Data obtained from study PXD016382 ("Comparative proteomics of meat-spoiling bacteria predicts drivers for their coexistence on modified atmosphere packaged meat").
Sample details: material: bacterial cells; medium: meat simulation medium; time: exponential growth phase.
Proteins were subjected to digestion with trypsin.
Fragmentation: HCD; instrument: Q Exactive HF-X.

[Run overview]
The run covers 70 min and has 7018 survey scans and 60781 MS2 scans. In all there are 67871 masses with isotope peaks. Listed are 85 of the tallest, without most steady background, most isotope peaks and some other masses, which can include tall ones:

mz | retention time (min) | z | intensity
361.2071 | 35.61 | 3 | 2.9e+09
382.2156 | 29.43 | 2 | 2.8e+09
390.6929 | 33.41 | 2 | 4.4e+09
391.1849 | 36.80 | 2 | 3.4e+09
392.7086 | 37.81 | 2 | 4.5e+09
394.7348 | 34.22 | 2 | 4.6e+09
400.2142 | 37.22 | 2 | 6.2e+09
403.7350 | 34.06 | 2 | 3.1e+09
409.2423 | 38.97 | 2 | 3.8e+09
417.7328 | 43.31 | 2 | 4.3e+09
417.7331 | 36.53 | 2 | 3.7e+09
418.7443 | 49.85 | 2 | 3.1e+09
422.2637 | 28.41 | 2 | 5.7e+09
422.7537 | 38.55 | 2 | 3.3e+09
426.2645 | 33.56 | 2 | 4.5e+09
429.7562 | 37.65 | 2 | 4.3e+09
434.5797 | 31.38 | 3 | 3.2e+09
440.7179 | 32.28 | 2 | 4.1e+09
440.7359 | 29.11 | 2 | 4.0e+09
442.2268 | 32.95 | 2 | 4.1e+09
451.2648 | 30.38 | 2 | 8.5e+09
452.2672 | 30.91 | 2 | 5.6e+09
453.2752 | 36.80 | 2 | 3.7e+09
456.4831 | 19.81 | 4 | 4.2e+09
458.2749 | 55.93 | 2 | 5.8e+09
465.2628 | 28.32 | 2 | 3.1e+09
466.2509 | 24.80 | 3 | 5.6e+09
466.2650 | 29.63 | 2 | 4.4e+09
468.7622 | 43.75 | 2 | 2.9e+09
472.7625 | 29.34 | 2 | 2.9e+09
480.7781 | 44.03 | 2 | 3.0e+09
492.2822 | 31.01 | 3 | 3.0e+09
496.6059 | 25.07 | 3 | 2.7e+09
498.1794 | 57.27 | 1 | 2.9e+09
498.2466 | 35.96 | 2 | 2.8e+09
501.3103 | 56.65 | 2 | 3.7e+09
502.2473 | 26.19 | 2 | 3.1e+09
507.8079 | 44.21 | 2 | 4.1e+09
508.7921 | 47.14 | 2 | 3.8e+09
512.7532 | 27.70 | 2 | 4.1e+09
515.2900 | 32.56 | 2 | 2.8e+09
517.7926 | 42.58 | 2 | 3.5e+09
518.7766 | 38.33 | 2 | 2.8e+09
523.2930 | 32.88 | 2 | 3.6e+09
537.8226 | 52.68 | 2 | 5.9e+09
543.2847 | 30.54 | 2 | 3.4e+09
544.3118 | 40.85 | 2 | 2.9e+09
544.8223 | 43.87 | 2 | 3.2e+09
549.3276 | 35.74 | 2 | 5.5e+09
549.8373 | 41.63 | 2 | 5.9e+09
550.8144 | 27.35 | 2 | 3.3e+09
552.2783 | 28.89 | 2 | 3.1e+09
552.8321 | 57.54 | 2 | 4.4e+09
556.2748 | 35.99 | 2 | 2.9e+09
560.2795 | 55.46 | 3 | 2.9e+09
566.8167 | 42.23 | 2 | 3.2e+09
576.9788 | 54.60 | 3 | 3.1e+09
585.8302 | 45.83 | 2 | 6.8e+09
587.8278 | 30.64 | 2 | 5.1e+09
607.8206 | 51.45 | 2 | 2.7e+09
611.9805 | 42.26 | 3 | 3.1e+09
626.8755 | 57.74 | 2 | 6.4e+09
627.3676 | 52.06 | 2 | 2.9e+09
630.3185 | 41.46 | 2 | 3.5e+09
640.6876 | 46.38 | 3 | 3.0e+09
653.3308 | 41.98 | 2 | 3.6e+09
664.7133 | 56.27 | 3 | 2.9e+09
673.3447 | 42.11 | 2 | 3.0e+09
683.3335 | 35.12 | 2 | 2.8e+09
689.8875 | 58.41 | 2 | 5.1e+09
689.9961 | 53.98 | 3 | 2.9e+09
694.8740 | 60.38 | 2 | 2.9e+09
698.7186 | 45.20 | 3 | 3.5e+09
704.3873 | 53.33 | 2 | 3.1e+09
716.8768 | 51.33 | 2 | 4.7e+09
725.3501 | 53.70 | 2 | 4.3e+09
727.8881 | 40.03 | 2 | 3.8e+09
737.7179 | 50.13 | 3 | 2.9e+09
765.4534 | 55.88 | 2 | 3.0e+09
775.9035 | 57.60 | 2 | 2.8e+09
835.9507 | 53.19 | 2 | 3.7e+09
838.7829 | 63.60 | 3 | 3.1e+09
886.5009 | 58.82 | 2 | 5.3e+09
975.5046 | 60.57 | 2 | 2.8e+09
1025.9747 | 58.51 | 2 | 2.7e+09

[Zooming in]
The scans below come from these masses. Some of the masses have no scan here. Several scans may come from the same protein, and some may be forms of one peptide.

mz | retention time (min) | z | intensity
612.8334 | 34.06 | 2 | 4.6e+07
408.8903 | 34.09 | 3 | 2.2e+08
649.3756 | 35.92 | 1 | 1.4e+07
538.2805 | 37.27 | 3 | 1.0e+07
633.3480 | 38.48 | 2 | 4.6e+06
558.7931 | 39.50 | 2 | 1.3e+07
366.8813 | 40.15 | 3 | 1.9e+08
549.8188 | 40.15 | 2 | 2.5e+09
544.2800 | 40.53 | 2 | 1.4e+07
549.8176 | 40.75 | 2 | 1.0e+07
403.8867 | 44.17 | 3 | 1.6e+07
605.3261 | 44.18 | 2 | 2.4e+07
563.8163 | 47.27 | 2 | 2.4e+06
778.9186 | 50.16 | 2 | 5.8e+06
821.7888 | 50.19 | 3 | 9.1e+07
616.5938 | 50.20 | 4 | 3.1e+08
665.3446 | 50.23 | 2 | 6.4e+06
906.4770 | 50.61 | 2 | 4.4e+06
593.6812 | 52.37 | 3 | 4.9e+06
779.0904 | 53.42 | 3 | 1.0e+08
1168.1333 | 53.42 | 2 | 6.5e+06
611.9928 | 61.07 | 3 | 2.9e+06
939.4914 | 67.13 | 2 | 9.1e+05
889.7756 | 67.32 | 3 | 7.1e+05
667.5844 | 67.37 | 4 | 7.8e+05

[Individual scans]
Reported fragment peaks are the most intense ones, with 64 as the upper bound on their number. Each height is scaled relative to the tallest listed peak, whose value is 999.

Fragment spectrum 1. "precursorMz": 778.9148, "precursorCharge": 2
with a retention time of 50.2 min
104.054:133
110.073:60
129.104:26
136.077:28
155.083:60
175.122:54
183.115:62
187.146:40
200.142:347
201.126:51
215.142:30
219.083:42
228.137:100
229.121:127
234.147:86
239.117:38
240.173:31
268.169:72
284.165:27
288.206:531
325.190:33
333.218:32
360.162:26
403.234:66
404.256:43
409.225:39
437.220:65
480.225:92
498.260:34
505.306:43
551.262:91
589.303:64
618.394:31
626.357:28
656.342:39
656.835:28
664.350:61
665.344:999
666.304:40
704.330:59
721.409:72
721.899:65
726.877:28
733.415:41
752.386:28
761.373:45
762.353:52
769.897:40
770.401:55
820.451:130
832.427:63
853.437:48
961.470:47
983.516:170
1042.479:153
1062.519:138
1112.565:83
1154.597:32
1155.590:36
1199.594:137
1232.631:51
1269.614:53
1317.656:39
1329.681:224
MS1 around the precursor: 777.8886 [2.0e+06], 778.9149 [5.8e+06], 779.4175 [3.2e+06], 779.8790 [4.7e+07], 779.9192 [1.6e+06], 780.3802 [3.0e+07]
Peptide matches:
#1 NLPGITEKDADDIR - confident, 99%
From: Pyruvate kinase (pyk, A0AB35G0F5)
What each peak is: 155.08 is PG internal, 175.12 is y1, 187.15 is IT-CO internal, 200.14 is a2, 201.13 is DI-CO internal, 215.14 is IT internal, 228.14 is b2, 229.12 is DI internal, 268.17 is LPG internal, 288.21 is y2, 325.19 is b3, 403.23 is y3, 498.26 is PGITE internal, 589.30 is y5, 626.36 is PGITEK internal, 656.34 is y12-H2O^2+, 656.84 is y12-NH3^2+, 665.34 is y12^2+, 704.33 is y6, 769.90 is p-H2O^2+, 770.40 is p-NH3^2+, 832.43 is y7, 961.47 is y8, 1062.52 is y9, 1232.63 is y11, 1269.61 is b12, 1329.68 is y12

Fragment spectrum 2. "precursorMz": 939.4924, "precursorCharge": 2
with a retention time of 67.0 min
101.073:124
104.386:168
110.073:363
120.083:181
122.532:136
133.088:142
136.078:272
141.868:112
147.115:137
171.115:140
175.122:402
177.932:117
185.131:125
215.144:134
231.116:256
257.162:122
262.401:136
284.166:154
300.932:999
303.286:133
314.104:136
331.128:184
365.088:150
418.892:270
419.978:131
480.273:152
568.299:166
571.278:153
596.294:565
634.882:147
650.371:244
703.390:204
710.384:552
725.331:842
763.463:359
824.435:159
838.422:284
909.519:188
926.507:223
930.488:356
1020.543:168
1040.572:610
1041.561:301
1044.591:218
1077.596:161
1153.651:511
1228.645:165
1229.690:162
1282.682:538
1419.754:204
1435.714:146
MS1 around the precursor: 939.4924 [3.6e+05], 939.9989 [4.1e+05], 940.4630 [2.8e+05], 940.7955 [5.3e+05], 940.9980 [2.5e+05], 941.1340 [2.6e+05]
Peptide matches:
#1 (+26.02)-FGLDHEINYIAASFVR - leaning, 80%
From: Pyruvate kinase (pyk, A0AB35G0F5), if the peptide is right
What each peak is: 110.07 is immonium H, 120.08 is immonium F, 136.08 is immonium Y, 171.12 is GL internal, 175.12 is y1, 185.13 is IA internal, 231.12 is b2, 257.16 is y2-NH3, 568.30 is a5, 596.29 is b5, 650.37 is y6, 710.38 is y12^2+, 725.33 is b6, 763.46 is y7, 824.44 is y14^2+, 838.42 is b7, 926.51 is y8, 930.49 is p-H2O^2+, 1040.57 is y9, 1153.65 is y10, 1282.68 is y11, 1419.75 is y12

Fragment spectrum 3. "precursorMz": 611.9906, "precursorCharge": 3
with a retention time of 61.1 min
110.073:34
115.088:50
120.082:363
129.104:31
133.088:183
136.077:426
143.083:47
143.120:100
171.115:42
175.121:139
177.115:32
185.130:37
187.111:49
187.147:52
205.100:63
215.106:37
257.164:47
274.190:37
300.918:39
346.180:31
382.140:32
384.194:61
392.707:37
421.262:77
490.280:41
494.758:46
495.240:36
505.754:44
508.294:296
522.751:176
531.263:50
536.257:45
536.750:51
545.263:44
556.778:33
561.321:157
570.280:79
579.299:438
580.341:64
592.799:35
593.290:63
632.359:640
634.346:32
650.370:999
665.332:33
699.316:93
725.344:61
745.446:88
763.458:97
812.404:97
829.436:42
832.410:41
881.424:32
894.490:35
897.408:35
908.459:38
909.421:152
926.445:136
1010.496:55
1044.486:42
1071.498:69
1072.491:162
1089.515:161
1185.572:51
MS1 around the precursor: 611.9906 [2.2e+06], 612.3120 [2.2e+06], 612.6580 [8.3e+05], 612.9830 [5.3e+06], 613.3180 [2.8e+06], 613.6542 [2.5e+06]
Peptide matches: unknown

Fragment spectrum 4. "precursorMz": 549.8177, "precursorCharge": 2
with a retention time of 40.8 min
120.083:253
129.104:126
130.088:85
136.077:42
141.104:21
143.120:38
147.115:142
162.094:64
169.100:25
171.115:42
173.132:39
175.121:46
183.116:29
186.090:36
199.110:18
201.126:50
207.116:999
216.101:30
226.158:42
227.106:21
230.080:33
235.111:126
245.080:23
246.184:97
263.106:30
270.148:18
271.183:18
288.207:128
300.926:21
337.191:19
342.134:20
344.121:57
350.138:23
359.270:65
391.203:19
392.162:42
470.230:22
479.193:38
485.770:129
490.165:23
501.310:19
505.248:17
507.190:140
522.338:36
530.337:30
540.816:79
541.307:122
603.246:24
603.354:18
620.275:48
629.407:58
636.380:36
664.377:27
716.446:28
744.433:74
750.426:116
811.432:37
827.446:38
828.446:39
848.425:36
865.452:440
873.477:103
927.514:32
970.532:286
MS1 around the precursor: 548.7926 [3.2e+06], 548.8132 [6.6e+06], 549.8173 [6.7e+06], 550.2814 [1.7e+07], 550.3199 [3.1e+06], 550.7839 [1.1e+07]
Peptide matches:
#1 KPEDVLEIR - confident, 99%
From: Pyruvate kinase (pyk, A0AB35G0F5)
What each peak is: 175.12 is y1, 226.16 is b2, 227.11 is b4-NH3^2+, 271.18 is y2-NH3, 288.21 is y2, 337.19 is b3-H2O, 342.13 is PED internal, 470.23 is b4, 485.77 is y8^2+, 530.34 is y4, 540.82 is p-H2O^2+, 541.31 is p-NH3^2+, 629.41 is y5, 664.38 is b6-H2O, 744.43 is y6, 811.43 is b7, 873.48 is y7, 970.53 is y8
Further peaks fit a co-eluting peptide: SFDNNYIVK (2+, m/z 550.28): 147.12 is y1, 235.11 is b2, 246.18 is y2, 350.14 is b3, 359.27 is y3, 522.34 is y4, 636.38 is y5, 750.43 is y6, 865.45 is y7

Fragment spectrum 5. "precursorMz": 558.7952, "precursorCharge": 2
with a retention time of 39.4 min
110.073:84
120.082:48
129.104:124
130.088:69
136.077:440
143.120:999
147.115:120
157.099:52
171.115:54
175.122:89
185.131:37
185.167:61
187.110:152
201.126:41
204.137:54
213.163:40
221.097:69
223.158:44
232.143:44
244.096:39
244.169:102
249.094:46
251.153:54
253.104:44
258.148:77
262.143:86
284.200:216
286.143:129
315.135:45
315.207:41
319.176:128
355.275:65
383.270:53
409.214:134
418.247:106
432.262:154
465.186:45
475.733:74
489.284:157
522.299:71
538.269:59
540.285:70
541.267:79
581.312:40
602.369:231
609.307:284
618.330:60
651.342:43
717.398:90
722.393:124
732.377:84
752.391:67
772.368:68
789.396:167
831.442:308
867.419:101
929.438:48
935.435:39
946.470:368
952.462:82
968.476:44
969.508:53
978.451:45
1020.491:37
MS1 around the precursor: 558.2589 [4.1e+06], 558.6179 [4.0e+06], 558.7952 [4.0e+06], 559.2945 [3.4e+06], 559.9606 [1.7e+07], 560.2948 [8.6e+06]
Peptide matches:
#1 (+57.02)-IDNDGILGSR - leaning, 80%
From: Pyruvate kinase (pyk, A0AB35G0F5), if the peptide is right
What each peak is: 143.12 is a1, 171.12 is b1, 175.12 is y1, 258.15 is a2, 284.20 is GIL internal, 286.14 is b2, 319.18 is y3, 432.26 is y4, 602.37 is y6, 717.40 is y7, 831.44 is y8, 929.44 is y9-NH3, 946.47 is y9

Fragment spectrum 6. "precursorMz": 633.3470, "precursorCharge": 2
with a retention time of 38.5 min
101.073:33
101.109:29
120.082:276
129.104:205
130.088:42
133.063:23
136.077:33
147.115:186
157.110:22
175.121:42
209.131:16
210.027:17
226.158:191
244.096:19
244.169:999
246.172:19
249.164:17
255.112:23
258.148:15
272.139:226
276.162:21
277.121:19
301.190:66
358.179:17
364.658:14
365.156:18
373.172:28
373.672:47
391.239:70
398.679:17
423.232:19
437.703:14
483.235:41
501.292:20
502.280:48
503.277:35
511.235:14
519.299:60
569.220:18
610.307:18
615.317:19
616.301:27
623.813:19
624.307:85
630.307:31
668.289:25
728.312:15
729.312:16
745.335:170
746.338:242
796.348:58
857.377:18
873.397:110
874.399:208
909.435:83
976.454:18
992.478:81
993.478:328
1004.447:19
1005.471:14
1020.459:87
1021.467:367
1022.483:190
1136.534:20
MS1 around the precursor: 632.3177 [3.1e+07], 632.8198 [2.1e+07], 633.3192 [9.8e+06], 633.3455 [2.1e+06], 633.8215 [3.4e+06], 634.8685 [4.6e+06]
Peptide matches:
#1 (+57.02)-NMEHVQIIPK - tentative, 60%
#2 NMEH(+57.02)VQIIPK - doubtful, 15%
From: Pyruvate kinase (pyk, A0AB35G0F5), if the peptide is right
What each peak is for the leading candidate: 101.07 is immonium Q, 101.11 is immonium K, 129.10 is y1-H2O, 130.09 is y1-NH3, 147.12 is y1, 226.16 is y2-H2O, 244.17 is y2, 398.68 is b6^2+, 569.22 is b4, 668.29 is b5, 796.35 is b6, 909.44 is b7

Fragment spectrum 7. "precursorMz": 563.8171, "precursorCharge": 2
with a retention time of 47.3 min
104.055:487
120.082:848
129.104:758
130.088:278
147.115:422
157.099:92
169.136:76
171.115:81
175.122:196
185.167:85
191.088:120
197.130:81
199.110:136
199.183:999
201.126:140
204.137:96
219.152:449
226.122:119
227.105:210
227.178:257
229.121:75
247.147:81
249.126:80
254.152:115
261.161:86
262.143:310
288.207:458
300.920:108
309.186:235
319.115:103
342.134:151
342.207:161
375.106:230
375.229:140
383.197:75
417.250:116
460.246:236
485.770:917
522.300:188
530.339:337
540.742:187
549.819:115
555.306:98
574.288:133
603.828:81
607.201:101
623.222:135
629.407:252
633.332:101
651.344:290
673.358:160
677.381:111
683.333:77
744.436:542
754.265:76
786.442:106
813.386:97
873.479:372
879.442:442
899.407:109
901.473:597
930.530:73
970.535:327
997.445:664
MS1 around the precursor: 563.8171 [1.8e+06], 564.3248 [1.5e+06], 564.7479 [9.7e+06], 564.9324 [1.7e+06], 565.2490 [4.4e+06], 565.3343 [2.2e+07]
Against scan 4, the neutral mass is about 28.00 Da heavier. The peaks in common include that scan's y1, y2, y4, y5, y6, y7, y8 and y8^2+. Moved by the same mass: scan 4's b2 to 254.15.
Peptide matches:
#1 K(+27.99)PEDVLEIR - tentative, 55%
#2 (+27.99)-KPEDVLEIR - doubtful, 35%
From: Pyruvate kinase (pyk, A0AB35G0F5)
What each peak is for the leading candidate: 129.10 is a1, 175.12 is y1, 254.15 is b2, 288.21 is y2, 342.13 is PED internal, 342.21 is VLE internal, 383.20 is b3, 417.25 is y3, 485.77 is y8^2+, 530.34 is y4, 555.31 is p-NH3^2+, 629.41 is y5, 683.33 is PEDVLE internal, 744.44 is y6, 873.48 is y7, 970.54 is y8

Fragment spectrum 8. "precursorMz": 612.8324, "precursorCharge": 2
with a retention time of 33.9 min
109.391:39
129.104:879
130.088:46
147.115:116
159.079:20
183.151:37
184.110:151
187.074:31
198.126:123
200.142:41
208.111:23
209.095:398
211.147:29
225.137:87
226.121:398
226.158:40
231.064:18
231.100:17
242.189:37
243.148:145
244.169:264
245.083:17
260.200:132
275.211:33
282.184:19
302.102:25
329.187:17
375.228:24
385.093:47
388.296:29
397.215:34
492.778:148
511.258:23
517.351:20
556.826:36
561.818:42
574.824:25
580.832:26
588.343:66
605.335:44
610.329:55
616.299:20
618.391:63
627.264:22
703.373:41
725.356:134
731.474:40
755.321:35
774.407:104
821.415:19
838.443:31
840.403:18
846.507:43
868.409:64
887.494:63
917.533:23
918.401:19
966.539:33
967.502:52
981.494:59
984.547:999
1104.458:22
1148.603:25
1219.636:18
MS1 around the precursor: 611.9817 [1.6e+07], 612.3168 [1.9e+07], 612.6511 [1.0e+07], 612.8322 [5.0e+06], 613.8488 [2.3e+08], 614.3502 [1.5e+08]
Peptide matches:
#1 NM(+15.99)EHVQIIPK - fairly confident, 90%
From: Pyruvate kinase (pyk, A0AB35G0F5)
What each peak is: 129.10 is y1-H2O, 130.09 is y1-NH3, 147.12 is y1, 226.16 is y2-H2O, 244.17 is y2, 580.83 is p-CH4SO^2+, 627.26 is b5, 755.32 is b6, 868.41 is b7, 981.49 is b8

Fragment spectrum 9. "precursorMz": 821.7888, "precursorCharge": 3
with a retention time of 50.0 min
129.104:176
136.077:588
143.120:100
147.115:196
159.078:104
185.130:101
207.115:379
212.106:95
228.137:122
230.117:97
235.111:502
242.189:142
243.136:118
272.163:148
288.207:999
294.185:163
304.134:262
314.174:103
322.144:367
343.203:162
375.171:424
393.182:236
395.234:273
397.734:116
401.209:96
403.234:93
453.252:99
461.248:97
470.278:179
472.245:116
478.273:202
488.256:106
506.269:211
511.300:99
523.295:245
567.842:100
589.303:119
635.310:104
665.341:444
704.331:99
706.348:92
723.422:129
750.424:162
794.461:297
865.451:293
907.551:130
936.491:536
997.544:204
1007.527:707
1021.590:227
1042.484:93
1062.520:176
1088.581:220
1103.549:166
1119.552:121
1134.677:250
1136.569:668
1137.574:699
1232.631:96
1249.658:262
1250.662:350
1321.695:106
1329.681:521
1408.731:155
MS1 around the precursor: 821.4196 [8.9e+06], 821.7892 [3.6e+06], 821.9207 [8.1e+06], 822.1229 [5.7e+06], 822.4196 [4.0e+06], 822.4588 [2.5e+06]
Relative to scan 1, the neutral mass is about 906.53 Da heavier. The two peak together, so the shorter may have broken off the longer in the ion source. Shared peaks include scan 1's y2, y3, y5, y6, y9, y11, y12 and y12^2+. Moved by the same mass: that scan's b2 to 1134.68 (b12 here).
Peptide matches:
#1 KGVNAPGVAINLPGITEKDADDIR - confident, 99%
From: Pyruvate kinase (pyk, A0AB35G0F5)
What each peak is: 228.14 is GVA internal, 272.16 is GIT internal, 288.21 is y2, 397.73 is b9^2+, 401.21 is GITE internal, 403.23 is y3, 453.25 is b5-NH3, 470.28 is b5, 511.30 is b11^2+, 567.84 is b12^2+, 589.30 is y5, 665.34 is y12^2+, 704.33 is y6, 723.42 is b8, 794.46 is b9, 907.55 is b10, 997.54 is y19^2+, 1021.59 is b11, 1062.52 is y9, 1088.58 is b22^2+, 1134.68 is b12, 1232.63 is y11, 1329.68 is y12
Further peaks fit a co-eluting peptide: YASALEAADNIQTFK (2+, m/z 821.42): 147.12 is y1, 235.11 is b2, 294.19 is y2, 322.14 is b3, 393.18 is b4, 395.23 is y3, 506.27 is b5, 523.30 is y4, 635.31 is b6, 706.35 is b7, 750.42 is y6, 865.45 is y7, 936.49 is y8, 1007.53 is y9, 1119.55 is b11, 1136.57 is y10, 1249.66 is y11

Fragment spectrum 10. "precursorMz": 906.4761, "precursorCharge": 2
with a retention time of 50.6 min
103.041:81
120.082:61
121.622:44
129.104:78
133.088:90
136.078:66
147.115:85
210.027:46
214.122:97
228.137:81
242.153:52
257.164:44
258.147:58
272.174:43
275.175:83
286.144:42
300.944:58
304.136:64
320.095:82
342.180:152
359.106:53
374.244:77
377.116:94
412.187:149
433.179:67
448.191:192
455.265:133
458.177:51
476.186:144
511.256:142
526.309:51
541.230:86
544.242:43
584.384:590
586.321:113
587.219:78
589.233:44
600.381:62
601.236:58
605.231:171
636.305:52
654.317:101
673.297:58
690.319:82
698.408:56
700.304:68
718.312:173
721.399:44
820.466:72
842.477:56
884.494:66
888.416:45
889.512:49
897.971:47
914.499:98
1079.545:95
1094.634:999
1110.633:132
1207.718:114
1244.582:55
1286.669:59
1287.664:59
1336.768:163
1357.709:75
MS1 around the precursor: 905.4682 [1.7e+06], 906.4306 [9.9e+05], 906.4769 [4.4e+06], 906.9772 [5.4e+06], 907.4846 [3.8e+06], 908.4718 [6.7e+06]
Peptide matches:
#1 GDM(+15.99)GVEIPAENVPLVQK - confident, 99%
From: Pyruvate kinase (pyk, A0AB35G0F5)
What each peak is: 129.10 is y1-H2O, 147.12 is y1, 214.12 is NV internal, 228.14 is VQ internal, 257.16 is y2-H2O, 258.15 is y2-NH3, 275.18 is y2, 286.14 is GVE internal, 304.14 is M(+15.99)GV internal, 320.10 is b3, 359.11 is b4-H2O, 374.24 is y3, 377.12 is b4, 412.19 is b5-CH4SO, 433.18 is M(+15.99)GVE internal, 448.19 is a5, 455.27 is y8-NH3^2+, 458.18 is b5-H2O, 476.19 is b5, 511.26 is PAENV internal, 541.23 is b6-CH4SO, 584.38 is y5, 587.22 is b6-H2O, 605.23 is b6, 654.32 is b7-CH4SO, 690.32 is a7, 700.30 is b7-H2O, 718.31 is b7, 1094.63 is y10, 1207.72 is y11, 1336.77 is y12

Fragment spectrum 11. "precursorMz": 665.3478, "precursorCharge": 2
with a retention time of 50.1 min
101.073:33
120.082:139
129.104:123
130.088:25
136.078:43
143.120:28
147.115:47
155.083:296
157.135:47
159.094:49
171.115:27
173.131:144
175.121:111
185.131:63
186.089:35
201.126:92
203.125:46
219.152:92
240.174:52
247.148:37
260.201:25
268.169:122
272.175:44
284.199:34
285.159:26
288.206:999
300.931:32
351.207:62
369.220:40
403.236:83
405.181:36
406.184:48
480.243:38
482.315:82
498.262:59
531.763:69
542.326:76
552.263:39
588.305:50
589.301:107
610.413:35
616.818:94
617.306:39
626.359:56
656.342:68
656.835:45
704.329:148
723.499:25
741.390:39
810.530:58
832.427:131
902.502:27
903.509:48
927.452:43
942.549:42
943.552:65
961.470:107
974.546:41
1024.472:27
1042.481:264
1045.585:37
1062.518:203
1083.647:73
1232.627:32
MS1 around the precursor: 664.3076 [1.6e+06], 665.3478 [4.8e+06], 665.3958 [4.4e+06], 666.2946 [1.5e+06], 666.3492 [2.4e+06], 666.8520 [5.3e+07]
Against scan 1, the neutral mass is about 227.13 Da lighter. The peaks in common include that scan's y2, y3, y5, y6, y7, y8, y9 and y11. Moved by the same mass: scan 1's b12 to 1042.48 (b10 here).
Peptide matches:
#1 PGITEKDADDIR - confident, 99%
From: Pyruvate kinase (pyk, A0AB35G0F5)
What each peak is: 143.12 is GI-CO internal, 155.08 is b2, 171.12 is GI internal, 175.12 is y1, 240.17 is a3, 268.17 is b3, 288.21 is y2, 351.21 is b4-H2O, 369.22 is b4, 403.24 is y3, 498.26 is b5, 531.76 is y9^2+, 588.31 is y10^2+, 589.30 is y5, 616.82 is y11^2+, 626.36 is b6, 656.34 is p-H2O^2+, 656.84 is p-NH3^2+, 704.33 is y6, 741.39 is b7, 832.43 is y7, 927.45 is b9, 961.47 is y8, 1024.47 is b10-H2O, 1042.48 is b10, 1062.52 is y9, 1232.63 is y11

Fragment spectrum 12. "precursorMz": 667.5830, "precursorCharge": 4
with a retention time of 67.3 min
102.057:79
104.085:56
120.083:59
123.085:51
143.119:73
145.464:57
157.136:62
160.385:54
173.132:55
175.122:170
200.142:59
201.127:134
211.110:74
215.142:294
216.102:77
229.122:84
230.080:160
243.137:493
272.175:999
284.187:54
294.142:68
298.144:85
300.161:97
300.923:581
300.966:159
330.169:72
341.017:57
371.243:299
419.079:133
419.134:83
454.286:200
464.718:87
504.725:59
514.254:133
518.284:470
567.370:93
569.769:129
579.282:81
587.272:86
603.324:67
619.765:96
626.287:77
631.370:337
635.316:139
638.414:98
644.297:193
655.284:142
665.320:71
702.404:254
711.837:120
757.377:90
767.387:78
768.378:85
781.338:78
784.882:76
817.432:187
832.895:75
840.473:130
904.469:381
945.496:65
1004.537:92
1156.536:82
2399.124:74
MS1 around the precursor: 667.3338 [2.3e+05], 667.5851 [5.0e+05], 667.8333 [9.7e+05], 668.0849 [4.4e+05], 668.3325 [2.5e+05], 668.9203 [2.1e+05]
Peptide matches:
#1 IESQEGIDNLDAILEVSDALM(+15.99)VPR + an aluminium ion in place of three protons (+23.958 Da) (site open) - fairly confident, 90%
From: Pyruvate kinase (pyk, A0AB35G0F5)
What each peak is: 102.06 is immonium E, 175.12 is y1, 201.13 is ID-CO internal, 215.14 is a2, 216.10 is SQ internal, 229.12 is ID internal, 230.08 is DN internal, 243.14 is b2, 272.18 is y2, 300.16 is EGI internal, 330.17 is b3, 371.24 is y3, 454.29 is y4-CH4SO, 518.28 is y4, 567.37 is y5-CH4SO, 569.77 is y10-H2O^2+, 587.27 is b5, 626.29 is b6-H2O, 631.37 is y5, 635.32 is y11^2+, 644.30 is b6, 702.40 is y6, 757.38 is b7, 784.88 is y14^2+, 817.43 is y7, 840.47 is y8-CH4SO, 904.47 is y8, 1156.54 is y10

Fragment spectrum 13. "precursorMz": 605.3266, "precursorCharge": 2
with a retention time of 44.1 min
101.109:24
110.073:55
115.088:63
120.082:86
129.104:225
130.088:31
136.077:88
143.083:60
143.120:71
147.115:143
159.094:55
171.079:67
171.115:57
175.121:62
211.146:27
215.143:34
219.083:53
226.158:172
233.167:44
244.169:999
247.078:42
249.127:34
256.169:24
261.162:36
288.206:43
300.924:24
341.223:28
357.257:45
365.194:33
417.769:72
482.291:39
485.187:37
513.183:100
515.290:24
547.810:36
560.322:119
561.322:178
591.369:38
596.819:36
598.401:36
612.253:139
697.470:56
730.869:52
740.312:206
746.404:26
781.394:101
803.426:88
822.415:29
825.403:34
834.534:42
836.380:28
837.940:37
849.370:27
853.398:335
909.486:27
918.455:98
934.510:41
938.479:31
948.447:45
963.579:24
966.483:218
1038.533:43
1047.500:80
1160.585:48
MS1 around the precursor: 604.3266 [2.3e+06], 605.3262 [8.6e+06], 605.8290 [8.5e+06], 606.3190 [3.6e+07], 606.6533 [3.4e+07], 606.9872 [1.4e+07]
Relative to scan 8, this peptide measures about 15.01 Da lighter. Recurring here: that scan's y1 and y2. Shifted by that mass: that scan's b5 to 612.25, b6 to 740.31, b7 to 853.40, b8 to 966.48.
Peptide matches:
#1 N(+0.98)MEHVQIIPK - confident, 99%
From: Pyruvate kinase (pyk, A0AB35G0F5)
What each peak is: 101.11 is immonium K, 110.07 is immonium H, 129.10 is y1-H2O, 130.09 is y1-NH3, 147.12 is y1, 211.15 is IP internal, 219.08 is a2, 226.16 is y2-H2O, 244.17 is y2, 247.08 is b2, 341.22 is VQI internal, 357.26 is y3, 417.77 is y7^2+, 482.29 is y8^2+, 485.19 is a4, 513.18 is b4, 547.81 is y9^2+, 596.82 is p-NH3^2+, 598.40 is y5, 612.25 is b5, 697.47 is y6, 740.31 is b6, 825.40 is a7, 834.53 is y7, 853.40 is b7, 963.58 is y8, 966.48 is b8

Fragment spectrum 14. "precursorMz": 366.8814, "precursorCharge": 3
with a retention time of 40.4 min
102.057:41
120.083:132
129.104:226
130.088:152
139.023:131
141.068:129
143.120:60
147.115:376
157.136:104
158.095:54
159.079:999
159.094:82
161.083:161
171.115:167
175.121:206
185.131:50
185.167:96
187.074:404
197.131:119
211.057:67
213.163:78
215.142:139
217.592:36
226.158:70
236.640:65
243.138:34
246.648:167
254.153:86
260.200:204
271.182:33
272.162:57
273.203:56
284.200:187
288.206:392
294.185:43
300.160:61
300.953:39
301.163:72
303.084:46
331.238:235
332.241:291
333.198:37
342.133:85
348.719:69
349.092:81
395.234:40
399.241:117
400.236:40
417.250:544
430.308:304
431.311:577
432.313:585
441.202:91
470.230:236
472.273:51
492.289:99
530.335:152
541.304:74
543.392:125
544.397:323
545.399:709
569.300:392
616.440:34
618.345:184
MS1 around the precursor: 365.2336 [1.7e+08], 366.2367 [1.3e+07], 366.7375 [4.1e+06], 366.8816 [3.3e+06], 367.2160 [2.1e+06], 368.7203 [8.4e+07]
The same neutral mass as scan 4, in a different charge state and at about the same time. Shared peaks include scan 4's b2, b4, y1, y2 and y4.
Peptide matches:
#1 KPEDVLEIR - confident, 99%
From: Pyruvate kinase (pyk, A0AB35G0F5)
What each peak is: 102.06 is immonium E, 158.10 is y1-NH3, 175.12 is y1, 226.16 is b2, 271.18 is y2-NH3, 288.21 is y2, 399.24 is y3-H2O, 417.25 is y3, 470.23 is b4, 530.34 is y4, 541.30 is a5, 569.30 is b5

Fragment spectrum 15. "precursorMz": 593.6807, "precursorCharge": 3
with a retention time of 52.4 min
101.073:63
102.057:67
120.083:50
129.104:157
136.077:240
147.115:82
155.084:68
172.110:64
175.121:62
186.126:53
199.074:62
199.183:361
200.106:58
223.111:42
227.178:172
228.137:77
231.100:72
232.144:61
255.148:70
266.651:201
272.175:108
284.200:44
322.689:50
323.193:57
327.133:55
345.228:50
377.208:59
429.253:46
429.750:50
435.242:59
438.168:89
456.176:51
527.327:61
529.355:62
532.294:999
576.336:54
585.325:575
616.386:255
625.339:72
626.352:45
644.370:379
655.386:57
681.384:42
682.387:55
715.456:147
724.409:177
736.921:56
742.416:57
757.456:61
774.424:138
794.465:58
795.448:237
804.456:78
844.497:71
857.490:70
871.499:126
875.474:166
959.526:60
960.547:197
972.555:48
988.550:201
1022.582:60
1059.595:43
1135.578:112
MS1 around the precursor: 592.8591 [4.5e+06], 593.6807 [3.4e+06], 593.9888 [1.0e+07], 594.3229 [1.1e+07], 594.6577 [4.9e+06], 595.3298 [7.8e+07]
Peptide matches:
#1 KGVN(+0.98)APGVAINLPGITEK - fairly confident, 85%
From: Pyruvate kinase (pyk, A0AB35G0F5)
What each peak is: 102.06 is immonium E, 129.10 is y1-H2O, 147.12 is y1, 186.13 is b2, 322.69 is y6^2+, 377.21 is y3, 625.34 is b7, 644.37 is y6, 724.41 is b8, 757.46 is y7, 795.45 is b9, 871.50 is y8, 1022.58 is b11

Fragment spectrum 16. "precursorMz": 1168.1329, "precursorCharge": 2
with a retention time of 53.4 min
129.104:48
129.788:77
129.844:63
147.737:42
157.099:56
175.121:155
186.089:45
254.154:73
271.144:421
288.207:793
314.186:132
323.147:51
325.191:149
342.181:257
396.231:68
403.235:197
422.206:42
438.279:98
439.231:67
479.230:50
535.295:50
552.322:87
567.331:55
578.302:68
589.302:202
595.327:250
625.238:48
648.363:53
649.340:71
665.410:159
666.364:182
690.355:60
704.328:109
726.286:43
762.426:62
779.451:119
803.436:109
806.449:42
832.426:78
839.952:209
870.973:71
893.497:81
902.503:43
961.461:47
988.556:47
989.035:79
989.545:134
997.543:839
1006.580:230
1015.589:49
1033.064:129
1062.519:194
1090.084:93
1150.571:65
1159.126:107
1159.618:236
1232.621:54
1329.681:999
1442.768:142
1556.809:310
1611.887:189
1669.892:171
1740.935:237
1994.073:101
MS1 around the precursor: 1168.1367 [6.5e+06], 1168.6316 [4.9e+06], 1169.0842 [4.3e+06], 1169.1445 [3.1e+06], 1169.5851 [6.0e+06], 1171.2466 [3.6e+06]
Compared with scan 9, this peptide measures about 128.09 Da lighter. Recurring here: that scan's y2, y3, y5, y6, y9, y11, y12 and y19^2+. Moved by the same mass: scan 9's b5 to 342.18 (b4 here), b8 to 595.33 (b7 here), b9 to 666.36 (b8 here), b10 to 779.45 (b9 here), b11 to 893.50 (b10 here).
Peptide matches:
#1 GVNAPGVAINLPGITEKDADDIR - confident, 99%
From: Pyruvate kinase (pyk, A0AB35G0F5)
What each peak is: 129.10 is a2, 157.10 is b2, 175.12 is y1, 186.09 is NA internal, 254.15 is PGV internal, 271.14 is b3, 288.21 is y2, 314.19 is a4, 325.19 is NLP internal, 342.18 is b4, 403.24 is y3, 422.21 is b5-NH3, 438.28 is INLP internal, 439.23 is b5, 479.23 is b6-NH3, 552.32 is PGVAIN internal, 567.33 is a7, 578.30 is b7-NH3, 589.30 is y5, 595.33 is b7, 649.34 is b8-NH3, 666.36 is b8, 704.33 is y6, 762.43 is b9-NH3, 779.45 is b9, 832.43 is y7, 870.97 is y16^2+, 893.50 is b10, 989.04 is y19-NH3^2+, 989.55 is b11-NH3, 997.54 is y19^2+, 1006.58 is b11, 1033.06 is y20^2+, 1062.52 is y9, 1090.08 is y21^2+, 1159.13 is p-H2O^2+, 1159.62 is p-NH3^2+, 1232.62 is y11, 1329.68 is y12, 1442.77 is y13, 1556.81 is y14, 1669.89 is y15, 1740.94 is y16, 1994.07 is y19
Further peaks fit a co-eluting peptide: MDTNYTPSAQNVLVLAQEQSK (2+, m/z 1169.09): 625.24 is b5, 690.36 is y6, 726.29 is b6, 803.44 is y7, 902.50 is y8, 1015.59 is y9, 1611.89 is y15

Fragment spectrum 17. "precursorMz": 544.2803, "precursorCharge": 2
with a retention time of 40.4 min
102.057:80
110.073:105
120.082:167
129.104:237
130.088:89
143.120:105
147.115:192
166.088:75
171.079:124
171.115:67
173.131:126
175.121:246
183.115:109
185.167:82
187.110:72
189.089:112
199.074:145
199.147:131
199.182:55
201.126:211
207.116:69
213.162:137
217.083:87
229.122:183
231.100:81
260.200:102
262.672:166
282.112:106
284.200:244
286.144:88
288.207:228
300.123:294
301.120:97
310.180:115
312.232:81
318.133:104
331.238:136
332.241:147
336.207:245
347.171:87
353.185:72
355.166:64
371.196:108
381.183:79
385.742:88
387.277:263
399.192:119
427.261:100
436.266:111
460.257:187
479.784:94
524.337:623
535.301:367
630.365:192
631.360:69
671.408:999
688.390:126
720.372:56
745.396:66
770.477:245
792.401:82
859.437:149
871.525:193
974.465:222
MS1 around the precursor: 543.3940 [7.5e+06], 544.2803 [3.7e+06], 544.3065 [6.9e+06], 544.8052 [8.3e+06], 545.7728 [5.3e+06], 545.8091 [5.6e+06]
Peptide matches:
#1 IDNDGILGS(+27.99)R - fairly confident, 90%
From: Pyruvate kinase (pyk, A0AB35G0F5)
What each peak is: 175.12 is y1, 201.13 is a2, 229.12 is b2, 347.17 is y3, 460.26 is y4, 630.37 is y6, 745.40 is y7, 859.44 is y8, 974.47 is y9

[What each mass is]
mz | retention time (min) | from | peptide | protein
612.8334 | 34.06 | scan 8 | NM(+15.99)EHVQIIPK | pyk
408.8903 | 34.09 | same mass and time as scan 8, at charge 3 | NM(+15.99)EHVQIIPK | pyk
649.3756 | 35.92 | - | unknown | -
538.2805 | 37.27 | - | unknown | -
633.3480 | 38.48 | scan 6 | (+57.02)-NMEHVQIIPK (uncertain) | pyk, if the peptide is right
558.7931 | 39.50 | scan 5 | (+57.02)-IDNDGILGSR (uncertain) | pyk, if the peptide is right
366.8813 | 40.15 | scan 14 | KPEDVLEIR | pyk
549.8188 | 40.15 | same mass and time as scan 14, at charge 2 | KPEDVLEIR | pyk
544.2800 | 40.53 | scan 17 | IDNDGILGS(+27.99)R | pyk
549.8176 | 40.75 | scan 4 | KPEDVLEIR | pyk
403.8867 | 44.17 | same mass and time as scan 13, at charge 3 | N(+0.98)MEHVQIIPK | pyk
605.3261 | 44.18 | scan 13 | N(+0.98)MEHVQIIPK | pyk
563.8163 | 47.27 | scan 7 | K(+27.99)PEDVLEIR (site uncertain) | pyk
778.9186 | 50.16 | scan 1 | NLPGITEKDADDIR | pyk
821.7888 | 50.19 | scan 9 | KGVNAPGVAINLPGITEKDADDIR | pyk
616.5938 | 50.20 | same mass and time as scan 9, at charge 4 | KGVNAPGVAINLPGITEKDADDIR | pyk
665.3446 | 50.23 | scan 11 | PGITEKDADDIR | pyk
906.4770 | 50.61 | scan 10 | GDM(+15.99)GVEIPAENVPLVQK | pyk
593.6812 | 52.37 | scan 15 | KGVN(+0.98)APGVAINLPGITEK | pyk
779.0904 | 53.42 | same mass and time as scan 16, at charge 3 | GVNAPGVAINLPGITEKDADDIR | pyk
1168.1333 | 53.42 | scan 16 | GVNAPGVAINLPGITEKDADDIR | pyk
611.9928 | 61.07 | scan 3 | unknown | -
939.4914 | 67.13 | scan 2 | (+26.02)-FGLDHEINYIAASFVR (uncertain) | pyk, if the peptide is right
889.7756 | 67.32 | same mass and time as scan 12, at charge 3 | IESQEGIDNLDAILEVSDALM(+15.99)VPR + an aluminium ion in place of three protons (+23.958 Da) (site open) | pyk
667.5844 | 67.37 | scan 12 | IESQEGIDNLDAILEVSDALM(+15.99)VPR with an aluminium ion in place of three protons (+23.958 Da) (unlocalised) | pyk

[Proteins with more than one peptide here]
- Scans 1, 4, 7, 8, 9, 10, 11, 12, 13, 14, 15, 16 and 17: 10 peptides of Pyruvate kinase (pyk, A0AB35G0F5). These scans cover residues 147-180, 197-205 and 212-262 of its 473 residues. Scans 2, 5 and 6 may belong here too.